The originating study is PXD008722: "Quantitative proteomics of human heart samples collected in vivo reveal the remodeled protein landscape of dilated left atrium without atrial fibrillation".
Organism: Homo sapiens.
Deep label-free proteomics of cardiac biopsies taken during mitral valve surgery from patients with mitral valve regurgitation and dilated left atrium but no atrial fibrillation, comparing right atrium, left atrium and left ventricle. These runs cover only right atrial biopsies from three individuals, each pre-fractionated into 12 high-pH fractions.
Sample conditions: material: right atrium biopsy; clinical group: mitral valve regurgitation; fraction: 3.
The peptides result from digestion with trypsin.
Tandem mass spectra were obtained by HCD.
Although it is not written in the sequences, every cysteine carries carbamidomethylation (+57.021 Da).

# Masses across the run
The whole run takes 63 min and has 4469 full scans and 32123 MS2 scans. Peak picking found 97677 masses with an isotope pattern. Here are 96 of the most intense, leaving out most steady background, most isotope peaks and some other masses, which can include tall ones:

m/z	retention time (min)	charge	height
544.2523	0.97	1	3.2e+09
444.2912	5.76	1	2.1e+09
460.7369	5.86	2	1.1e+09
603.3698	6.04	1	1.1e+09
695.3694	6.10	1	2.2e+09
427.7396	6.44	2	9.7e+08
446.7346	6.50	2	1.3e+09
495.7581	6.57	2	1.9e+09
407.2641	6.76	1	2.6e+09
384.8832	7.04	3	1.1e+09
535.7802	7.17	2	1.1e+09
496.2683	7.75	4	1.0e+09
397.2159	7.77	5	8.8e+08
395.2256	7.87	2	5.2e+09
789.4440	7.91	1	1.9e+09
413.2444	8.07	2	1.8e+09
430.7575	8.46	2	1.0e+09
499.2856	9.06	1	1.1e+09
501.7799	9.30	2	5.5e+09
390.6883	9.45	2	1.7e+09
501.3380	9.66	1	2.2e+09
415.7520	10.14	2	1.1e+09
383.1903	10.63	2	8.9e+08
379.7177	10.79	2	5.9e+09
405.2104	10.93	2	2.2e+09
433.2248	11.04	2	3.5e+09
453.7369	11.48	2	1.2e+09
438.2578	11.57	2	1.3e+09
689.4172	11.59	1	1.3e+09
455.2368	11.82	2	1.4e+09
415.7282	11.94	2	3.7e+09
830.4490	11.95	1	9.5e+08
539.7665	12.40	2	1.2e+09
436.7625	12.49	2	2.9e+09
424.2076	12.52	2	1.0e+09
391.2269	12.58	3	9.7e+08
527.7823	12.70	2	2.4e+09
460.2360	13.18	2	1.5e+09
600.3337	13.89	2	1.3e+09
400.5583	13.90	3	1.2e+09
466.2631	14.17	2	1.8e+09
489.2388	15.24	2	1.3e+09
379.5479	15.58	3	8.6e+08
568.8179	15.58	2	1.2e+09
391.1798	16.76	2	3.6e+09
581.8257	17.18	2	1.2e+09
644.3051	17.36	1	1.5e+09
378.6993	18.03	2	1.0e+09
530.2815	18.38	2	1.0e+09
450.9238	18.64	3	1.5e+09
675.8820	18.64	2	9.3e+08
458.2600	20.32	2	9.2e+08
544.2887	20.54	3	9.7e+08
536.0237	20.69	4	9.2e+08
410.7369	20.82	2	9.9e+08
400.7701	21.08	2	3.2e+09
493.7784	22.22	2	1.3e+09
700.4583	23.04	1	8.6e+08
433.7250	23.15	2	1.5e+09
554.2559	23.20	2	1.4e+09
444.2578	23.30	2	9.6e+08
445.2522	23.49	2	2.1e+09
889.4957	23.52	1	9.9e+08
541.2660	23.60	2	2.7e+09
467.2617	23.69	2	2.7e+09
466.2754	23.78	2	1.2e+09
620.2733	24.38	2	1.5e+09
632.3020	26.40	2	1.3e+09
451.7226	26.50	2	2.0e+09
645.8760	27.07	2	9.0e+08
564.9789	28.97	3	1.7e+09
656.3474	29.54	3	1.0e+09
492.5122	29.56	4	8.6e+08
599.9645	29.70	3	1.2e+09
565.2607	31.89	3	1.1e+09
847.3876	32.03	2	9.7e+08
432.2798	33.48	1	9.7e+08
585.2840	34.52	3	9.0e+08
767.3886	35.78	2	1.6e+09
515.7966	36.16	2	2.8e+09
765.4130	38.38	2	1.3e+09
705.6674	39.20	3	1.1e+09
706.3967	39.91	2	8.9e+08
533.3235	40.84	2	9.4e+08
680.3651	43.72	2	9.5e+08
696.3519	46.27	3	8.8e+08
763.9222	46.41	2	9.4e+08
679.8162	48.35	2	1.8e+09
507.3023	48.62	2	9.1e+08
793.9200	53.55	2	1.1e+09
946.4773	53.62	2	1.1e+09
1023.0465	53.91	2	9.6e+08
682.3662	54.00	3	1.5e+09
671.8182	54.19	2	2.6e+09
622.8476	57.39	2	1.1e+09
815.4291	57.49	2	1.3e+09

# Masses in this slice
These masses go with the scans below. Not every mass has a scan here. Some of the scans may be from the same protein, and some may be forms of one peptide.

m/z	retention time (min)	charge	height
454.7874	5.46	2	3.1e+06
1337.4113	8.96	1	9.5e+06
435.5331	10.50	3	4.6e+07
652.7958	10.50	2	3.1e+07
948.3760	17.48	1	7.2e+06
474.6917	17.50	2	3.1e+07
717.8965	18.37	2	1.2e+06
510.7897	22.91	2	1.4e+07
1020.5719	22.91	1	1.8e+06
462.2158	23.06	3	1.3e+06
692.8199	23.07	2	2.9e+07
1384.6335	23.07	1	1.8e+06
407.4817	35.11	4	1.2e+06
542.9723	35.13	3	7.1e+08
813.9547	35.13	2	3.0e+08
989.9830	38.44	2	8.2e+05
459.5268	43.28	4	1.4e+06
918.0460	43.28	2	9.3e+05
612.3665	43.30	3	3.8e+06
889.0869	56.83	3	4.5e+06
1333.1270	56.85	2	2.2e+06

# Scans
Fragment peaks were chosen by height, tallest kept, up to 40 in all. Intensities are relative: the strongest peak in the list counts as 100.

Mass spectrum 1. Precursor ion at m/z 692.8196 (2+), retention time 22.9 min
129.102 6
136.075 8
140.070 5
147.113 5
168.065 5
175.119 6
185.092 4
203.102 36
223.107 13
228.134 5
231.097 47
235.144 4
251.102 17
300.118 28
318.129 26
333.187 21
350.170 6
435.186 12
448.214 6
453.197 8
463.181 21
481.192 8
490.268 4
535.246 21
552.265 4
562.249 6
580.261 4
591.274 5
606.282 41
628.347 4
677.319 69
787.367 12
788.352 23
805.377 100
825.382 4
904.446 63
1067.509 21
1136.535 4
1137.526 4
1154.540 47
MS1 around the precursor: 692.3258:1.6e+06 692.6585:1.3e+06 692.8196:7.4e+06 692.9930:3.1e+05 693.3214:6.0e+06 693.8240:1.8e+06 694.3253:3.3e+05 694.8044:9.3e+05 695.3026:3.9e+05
Assignments:
175.119: y1
333.187: y3
448.214: y4
535.246: y5
606.282: y6
677.319: y7
805.377: y8
904.446: y9
1067.509: y10
1154.540: y11
231.097: b2
318.129: b3
481.192: b4
580.261: b5
787.367: y8-H2O
788.352: y8-NH3
1136.535: y11-H2O
300.118: b3-H2O
463.181: b4-H2O
562.249: b5-H2O
203.102: a2
453.197: a4
552.265: a5
223.107: int(SY-CO)
228.134: int(VQ)
251.102: int(SY)
350.170: int(SYV)
136.075: imm(Y)
Suggested sequence: TESYVQAASDASR
Reliability: confident, 99%
Source protein: Protein unc-45 homolog B (UNC45B, Q8IWX7)

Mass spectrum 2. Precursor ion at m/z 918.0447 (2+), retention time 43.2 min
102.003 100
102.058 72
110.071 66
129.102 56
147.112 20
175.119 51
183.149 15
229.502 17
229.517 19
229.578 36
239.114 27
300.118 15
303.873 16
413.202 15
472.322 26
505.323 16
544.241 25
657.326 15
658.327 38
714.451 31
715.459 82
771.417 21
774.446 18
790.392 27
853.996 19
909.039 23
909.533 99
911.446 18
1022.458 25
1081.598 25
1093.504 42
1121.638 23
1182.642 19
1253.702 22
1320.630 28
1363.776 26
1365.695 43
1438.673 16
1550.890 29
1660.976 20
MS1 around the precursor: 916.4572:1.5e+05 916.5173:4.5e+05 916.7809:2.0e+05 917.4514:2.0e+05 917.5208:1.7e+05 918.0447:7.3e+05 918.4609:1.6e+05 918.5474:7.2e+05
Assignments:
175.119: y1
472.322: y4
714.451: y6
1182.642: y12
1253.702: y13
1550.890: y16
853.996: y17(2+)
1121.638: b12
1363.776: b14
774.446: b16(2+)
1660.976: b17
909.039: precursor-H2O(2+)
909.533: precursor-NH3(2+)
Suggested sequence: KRALIAGGGAPEIELALR
Reliability: fairly confident, 90%
Source protein: T-complex protein 1 subunit delta (CCT4, P50991)

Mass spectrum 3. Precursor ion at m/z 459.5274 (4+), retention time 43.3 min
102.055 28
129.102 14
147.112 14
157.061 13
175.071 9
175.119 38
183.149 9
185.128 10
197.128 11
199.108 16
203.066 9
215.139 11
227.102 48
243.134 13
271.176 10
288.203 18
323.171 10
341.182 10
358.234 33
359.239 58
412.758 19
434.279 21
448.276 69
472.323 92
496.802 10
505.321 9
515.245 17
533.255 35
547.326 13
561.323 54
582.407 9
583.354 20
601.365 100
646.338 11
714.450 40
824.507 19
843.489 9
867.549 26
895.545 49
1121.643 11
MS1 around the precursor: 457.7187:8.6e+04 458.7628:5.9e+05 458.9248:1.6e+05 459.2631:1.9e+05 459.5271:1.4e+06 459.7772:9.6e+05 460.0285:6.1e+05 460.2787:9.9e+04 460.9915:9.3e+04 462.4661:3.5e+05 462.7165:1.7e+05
The same neutral mass as scan 2, in a different charge state and at about the same time. The peaks in common include scan 2's b12, y1, y4 and y6.
Assignments:
175.119: y1
288.203: y2
359.239: y3
472.323: y4
601.365: y5
714.450: y6
843.489: y7
582.407: b5
824.507: b9
412.758: b9(2+)
895.545: b10
448.276: b10(2+)
496.802: b11(2+)
1121.643: b12
561.323: b12(2+)
271.176: y2-NH3
583.354: y5-H2O
867.549: a10
185.128: int(AL)
199.108: int(PE-CO)
215.139: int(EI-CO)
227.102: int(PE)
243.134: int(EI)
102.055: imm(E)
Suggested sequence: KRALIAGGGAPEIELALR
Reliability: confident, 99%
Source protein: T-complex protein 1 subunit delta (CCT4, P50991)

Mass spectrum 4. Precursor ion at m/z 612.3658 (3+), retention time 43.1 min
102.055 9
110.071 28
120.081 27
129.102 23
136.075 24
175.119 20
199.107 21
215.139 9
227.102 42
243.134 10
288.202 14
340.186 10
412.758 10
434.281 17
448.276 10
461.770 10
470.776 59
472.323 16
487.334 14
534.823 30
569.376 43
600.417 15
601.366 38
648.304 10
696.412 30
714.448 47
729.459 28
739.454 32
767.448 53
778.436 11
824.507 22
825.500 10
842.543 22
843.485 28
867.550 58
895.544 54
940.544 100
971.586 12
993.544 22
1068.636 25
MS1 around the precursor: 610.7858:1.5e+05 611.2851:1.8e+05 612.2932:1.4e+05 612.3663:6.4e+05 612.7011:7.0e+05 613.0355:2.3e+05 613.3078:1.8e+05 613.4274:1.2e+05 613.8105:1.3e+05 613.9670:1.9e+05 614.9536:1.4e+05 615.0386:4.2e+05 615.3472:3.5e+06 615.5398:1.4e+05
The same neutral mass as scan 2, in a different charge state and at about the same time. Shared peaks include that scan's y1, y4 and y6.
Assignments:
175.119: y1
288.202: y2
472.323: y4
601.366: y5
714.448: y6
843.485: y7
940.544: y8
470.776: y8(2+)
824.507: b9
412.758: b9(2+)
895.544: b10
448.276: b10(2+)
461.770: y8-H2O(2+)
867.550: a10
199.107: int(PE-CO)
215.139: int(EI-CO)
227.102: int(PE)
243.134: int(EI)
340.186: int(PEI)
102.055: imm(E)
Suggested sequence: KRALIAGGGAPEIELALR
Reliability: fairly confident, 90%
Source protein: T-complex protein 1 subunit delta (CCT4, P50991)

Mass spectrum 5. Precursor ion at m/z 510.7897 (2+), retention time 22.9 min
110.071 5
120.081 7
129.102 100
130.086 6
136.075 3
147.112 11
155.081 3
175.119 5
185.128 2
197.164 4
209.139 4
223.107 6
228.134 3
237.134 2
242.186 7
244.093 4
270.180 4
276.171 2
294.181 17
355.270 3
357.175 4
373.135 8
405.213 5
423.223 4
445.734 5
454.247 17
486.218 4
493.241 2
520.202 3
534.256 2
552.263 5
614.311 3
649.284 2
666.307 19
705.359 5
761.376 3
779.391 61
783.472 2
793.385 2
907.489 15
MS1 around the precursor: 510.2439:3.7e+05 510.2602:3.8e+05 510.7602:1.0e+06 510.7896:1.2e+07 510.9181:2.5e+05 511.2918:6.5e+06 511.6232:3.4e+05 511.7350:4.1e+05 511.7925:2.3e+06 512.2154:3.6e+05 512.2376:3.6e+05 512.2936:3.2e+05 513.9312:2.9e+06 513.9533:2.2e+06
Assignments:
147.112: y1
294.181: y2
423.223: y3
552.263: y4
666.307: y5
779.391: y6
907.489: y7
454.247: y7(2+)
242.186: b2
355.270: b3
129.102: y1-H2O
130.086: y1-NH3
276.171: y2-H2O
405.213: y3-H2O
534.256: y4-H2O
649.284: y5-NH3
761.376: y6-H2O
445.734: y7-NH3(2+)
228.134: int(IN)
244.093: int(NE)
357.175: int(INE)
373.135: int(NEE)
486.218: int(INEE)
520.202: int(NEEF)
120.081: imm(F)
Suggested sequence: IKINEEFK
Reliability: confident, 99%
Source protein: Complex III assembly factor LYRM7 (LYRM7, Q5U5X0)

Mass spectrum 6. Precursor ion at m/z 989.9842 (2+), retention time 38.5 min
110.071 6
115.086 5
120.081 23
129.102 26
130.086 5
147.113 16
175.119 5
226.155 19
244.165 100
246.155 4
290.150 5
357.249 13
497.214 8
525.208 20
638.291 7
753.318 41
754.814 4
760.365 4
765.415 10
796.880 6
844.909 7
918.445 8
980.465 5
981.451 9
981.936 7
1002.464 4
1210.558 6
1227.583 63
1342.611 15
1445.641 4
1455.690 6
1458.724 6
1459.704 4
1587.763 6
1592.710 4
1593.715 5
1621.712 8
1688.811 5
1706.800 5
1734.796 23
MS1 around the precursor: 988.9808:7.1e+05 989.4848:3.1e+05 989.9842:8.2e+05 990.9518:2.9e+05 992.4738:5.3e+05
Assignments: no ion series assigned
Suggested sequence: not identified

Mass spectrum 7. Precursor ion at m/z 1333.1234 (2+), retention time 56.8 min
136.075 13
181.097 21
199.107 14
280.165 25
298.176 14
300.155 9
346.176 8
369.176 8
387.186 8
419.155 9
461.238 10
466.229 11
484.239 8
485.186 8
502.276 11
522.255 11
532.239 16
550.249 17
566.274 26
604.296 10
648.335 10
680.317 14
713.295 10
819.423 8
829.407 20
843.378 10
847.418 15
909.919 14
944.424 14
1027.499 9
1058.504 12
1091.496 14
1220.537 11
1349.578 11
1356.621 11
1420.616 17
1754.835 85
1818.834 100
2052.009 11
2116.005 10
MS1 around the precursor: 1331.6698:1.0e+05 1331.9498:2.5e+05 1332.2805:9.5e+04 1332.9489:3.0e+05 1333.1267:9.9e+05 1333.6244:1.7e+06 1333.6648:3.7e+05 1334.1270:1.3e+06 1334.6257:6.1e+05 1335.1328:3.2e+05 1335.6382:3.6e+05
Assignments:
566.274: y4
680.317: y5
843.378: y6
944.424: y7
1091.496: y8
1220.537: y9
1349.578: y10
1420.616: y11
1818.834: y15
909.919: y15(2+)
2116.005: y18
1058.504: y18(2+)
550.249: b5
847.418: b8
502.276: y4-CH4SO
1027.499: y8-CH4SO
1356.621: y11-CH4SO
1754.835: y15-CH4SO
2052.009: y18-CH4SO
346.176: b3-H2O
532.239: b5-H2O
829.407: b8-H2O
522.255: a5
819.423: a8
181.097: int(PT-H2O)
199.107: int(PT)
280.165: int(PTV-H2O)
298.176: int(PTV)
300.155: int(IGE)
387.186: int(SIGE)
136.075: imm(Y)
Suggested sequence: YSIGEPTVPSTLAEEFTYNPFM(ox)R
Reliability: fairly confident, 90%
Source protein: Hydroxyacylglutathione hydrolase, mitochondrial (HAGH, Q16775)

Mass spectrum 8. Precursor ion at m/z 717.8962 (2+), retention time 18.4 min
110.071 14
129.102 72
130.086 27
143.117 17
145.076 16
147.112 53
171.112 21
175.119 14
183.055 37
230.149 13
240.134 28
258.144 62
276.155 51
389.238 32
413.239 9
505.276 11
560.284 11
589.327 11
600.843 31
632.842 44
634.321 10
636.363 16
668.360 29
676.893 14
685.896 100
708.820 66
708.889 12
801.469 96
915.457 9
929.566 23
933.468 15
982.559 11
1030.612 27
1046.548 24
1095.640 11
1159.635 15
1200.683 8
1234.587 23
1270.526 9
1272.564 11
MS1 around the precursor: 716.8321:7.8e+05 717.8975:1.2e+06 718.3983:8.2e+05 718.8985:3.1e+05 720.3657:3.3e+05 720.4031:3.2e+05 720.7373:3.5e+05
Assignments:
147.112: y1
276.155: y2
389.238: y3
801.469: y7
929.566: y8
1030.612: y9
589.327: y10(2+)
632.842: y11(2+)
668.360: y12(2+)
171.112: b2
258.144: b3
634.321: b6
933.468: b9
1046.548: b10
1159.635: b11
129.102: y1-H2O
130.086: y1-NH3
1200.683: y11-CH4SO
600.843: y11-CH4SO(2+)
636.363: y12-CH4SO(2+)
240.134: b3-H2O
915.457: b9-H2O
982.559: b10-CH4SO
1095.640: b11-CH4SO
143.117: a2
230.149: a3
685.896: precursor-CH4SO(2+)
708.889: precursor-H2O(2+)
413.239: int(PTTI)
Suggested sequence: VASM(ox)TKPTTIIEK
Reliability: confident, 99%
Source protein: Fatty acid-binding protein, heart (FABP3, P05413)

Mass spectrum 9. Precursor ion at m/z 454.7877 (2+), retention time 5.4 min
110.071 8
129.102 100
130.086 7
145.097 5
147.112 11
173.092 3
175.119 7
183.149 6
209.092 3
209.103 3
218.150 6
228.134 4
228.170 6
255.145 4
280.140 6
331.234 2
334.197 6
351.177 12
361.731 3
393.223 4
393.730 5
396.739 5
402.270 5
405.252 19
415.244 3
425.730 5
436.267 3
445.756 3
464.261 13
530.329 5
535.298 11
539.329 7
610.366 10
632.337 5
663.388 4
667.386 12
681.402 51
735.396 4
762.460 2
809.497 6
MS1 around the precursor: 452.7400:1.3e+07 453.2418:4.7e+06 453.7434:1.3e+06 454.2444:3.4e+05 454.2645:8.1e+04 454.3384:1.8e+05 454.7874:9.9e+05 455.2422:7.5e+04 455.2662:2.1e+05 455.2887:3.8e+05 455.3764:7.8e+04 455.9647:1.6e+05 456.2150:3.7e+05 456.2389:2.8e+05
Assignments:
147.112: y1
218.150: y2
331.234: y3
402.270: y4
539.329: y5
610.366: y6
681.402: y7
809.497: y8
405.252: y8(2+)
228.170: b2
762.460: b8
129.102: y1-H2O
130.086: y1-NH3
396.739: y8-NH3(2+)
280.140: int(AAH)
351.177: int(AAHA)
393.223: int(AHAL)
110.071: imm(H)
Suggested sequence: VKAAHALAK
Reliability: confident, 99%
Source protein: Protein unc-45 homolog B (UNC45B, Q8IWX7)

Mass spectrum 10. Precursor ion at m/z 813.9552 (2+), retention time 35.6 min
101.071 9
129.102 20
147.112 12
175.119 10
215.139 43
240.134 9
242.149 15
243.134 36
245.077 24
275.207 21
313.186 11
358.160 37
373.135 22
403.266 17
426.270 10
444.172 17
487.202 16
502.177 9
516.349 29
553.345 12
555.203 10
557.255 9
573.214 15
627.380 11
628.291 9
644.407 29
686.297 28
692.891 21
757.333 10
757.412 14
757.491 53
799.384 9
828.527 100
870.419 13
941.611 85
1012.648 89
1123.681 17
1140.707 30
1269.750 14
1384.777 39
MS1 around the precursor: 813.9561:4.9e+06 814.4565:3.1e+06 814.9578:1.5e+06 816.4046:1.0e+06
Assignments:
147.112: y1
275.207: y2
403.266: y3
516.349: y4
644.407: y5
757.491: y6
828.527: y7
941.611: y8
1012.648: y9
1140.707: y10
1269.750: y11
1384.777: y12
692.891: y12(2+)
757.412: y13(2+)
243.134: b2
358.160: b3
487.202: b4
686.297: b6
799.384: b7
870.419: b8
129.102: y1-H2O
627.380: y5-NH3
1123.681: y10-NH3
215.139: a2
242.149: int(IQ)
245.077: int(ED)
313.186: int(QAL)
373.135: int(DEQ)
426.270: int(LAIQ)
444.172: int(DEQA)
502.177: int(EDEQ)
101.071: imm(Q)
Suggested sequence: IEDEQALAIQLQKK
Reliability: confident, 99%
Source protein: Myosin-4 (MYH4, Q9Y623)

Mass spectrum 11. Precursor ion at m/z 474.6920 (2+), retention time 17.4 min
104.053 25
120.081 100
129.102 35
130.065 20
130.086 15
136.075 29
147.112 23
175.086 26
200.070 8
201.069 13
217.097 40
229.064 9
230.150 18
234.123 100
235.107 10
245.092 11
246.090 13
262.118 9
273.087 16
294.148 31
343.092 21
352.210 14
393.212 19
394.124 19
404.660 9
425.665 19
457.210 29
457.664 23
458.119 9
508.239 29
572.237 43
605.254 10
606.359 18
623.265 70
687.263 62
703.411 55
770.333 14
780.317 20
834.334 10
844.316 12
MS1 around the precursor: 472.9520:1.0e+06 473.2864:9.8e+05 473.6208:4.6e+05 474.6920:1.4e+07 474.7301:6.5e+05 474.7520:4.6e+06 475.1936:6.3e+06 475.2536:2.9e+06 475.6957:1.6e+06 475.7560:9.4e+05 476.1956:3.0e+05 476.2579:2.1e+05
Assignments:
147.112: y1
294.148: y2
457.210: y3
572.237: y4
687.263: y5
834.334: y6
262.118: b2
129.102: y1-H2O
130.086: y1-NH3
230.150: y2-CH4SO
393.212: y3-CH4SO
508.239: y4-CH4SO
623.265: y5-CH4SO
770.333: y6-CH4SO
245.092: b2-NH3
234.123: a2
394.124: int(DDY)
104.053: imm(M)
120.081: imm(F)
136.075: imm(Y)
Suggested sequence: NFDDYM(ox)K
Reliability: confident, 99%
Source protein: Fatty acid-binding protein, heart (FABP3, P05413) (or a close relative)

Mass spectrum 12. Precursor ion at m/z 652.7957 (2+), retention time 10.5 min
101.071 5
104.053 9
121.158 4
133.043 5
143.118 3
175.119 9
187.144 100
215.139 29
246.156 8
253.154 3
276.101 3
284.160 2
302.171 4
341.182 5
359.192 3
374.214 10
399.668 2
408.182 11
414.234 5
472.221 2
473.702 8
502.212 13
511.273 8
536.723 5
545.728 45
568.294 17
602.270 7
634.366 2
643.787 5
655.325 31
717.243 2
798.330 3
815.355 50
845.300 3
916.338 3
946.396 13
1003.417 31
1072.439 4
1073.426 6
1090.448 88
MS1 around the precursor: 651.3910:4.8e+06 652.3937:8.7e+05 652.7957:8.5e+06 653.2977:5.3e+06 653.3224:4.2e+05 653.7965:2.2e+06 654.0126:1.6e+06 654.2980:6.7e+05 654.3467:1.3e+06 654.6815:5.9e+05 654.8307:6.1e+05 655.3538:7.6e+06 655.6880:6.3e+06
Assignments:
175.119: y1
246.156: y2
374.214: y3
511.273: y4
568.294: y5
655.325: y6
815.355: y7
408.182: y7(2+)
946.396: y8
473.702: y8(2+)
1003.417: y9
502.212: y9(2+)
1090.448: y10
545.728: y10(2+)
602.270: y11(2+)
215.139: b2
302.171: b3
359.192: b4
798.330: y7-NH3
399.668: y7-NH3(2+)
1072.439: y10-H2O
1073.426: y10-NH3
536.723: y10-H2O(2+)
284.160: b3-H2O
341.182: b4-H2O
472.221: b5-H2O
187.144: a2
643.787: precursor-H2O(2+)
276.101: int(SGM)
101.071: imm(Q)
104.053: imm(M)
133.043: imm(C(cam))
Suggested sequence: TLSGMCSGHQAR
Reliability: confident, 99%
Source protein: Protein unc-45 homolog B (UNC45B, Q8IWX7)

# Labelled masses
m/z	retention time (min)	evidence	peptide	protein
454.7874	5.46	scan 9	VKAAHALAK	UNC45B
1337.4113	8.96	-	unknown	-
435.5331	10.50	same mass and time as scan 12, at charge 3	TLSGMCSGHQAR	UNC45B
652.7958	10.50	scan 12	TLSGMCSGHQAR	UNC45B
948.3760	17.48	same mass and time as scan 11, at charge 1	NFDDYM(ox)K	FABP3 (or a close relative)
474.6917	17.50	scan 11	NFDDYM(ox)K	FABP3 (or a close relative)
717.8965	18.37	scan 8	VASM(ox)TKPTTIIEK	FABP3
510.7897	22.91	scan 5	IKINEEFK	LYRM7
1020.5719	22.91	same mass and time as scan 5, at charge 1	IKINEEFK	LYRM7
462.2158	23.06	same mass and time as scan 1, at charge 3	TESYVQAASDASR	UNC45B
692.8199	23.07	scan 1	TESYVQAASDASR	UNC45B
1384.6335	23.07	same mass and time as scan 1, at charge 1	TESYVQAASDASR	UNC45B
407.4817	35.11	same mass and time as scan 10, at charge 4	IEDEQALAIQLQKK	MYH4
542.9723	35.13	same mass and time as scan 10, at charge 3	IEDEQALAIQLQKK	MYH4
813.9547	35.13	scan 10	IEDEQALAIQLQKK	MYH4
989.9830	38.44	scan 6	unknown	-
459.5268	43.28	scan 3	KRALIAGGGAPEIELALR	CCT4
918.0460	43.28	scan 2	KRALIAGGGAPEIELALR	CCT4
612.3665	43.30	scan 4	KRALIAGGGAPEIELALR	CCT4
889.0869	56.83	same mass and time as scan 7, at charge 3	YSIGEPTVPSTLAEEFTYNPFM(ox)R	HAGH
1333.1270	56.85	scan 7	YSIGEPTVPSTLAEEFTYNPFM(ox)R	HAGH

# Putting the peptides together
- Scans 1, 9 and 12: 3 peptides of Protein unc-45 homolog B (UNC45B, Q8IWX7). These scans cover residues 56-68, 202-213 and 692-700 of its 931 residues.
- Scans 8 and 11: 2 peptides of Fatty acid-binding protein, heart (FABP3, P05413). These scans cover residues 16-22 and 33-45 of its 133 residues. 1 of the peptides could also come from a close relative.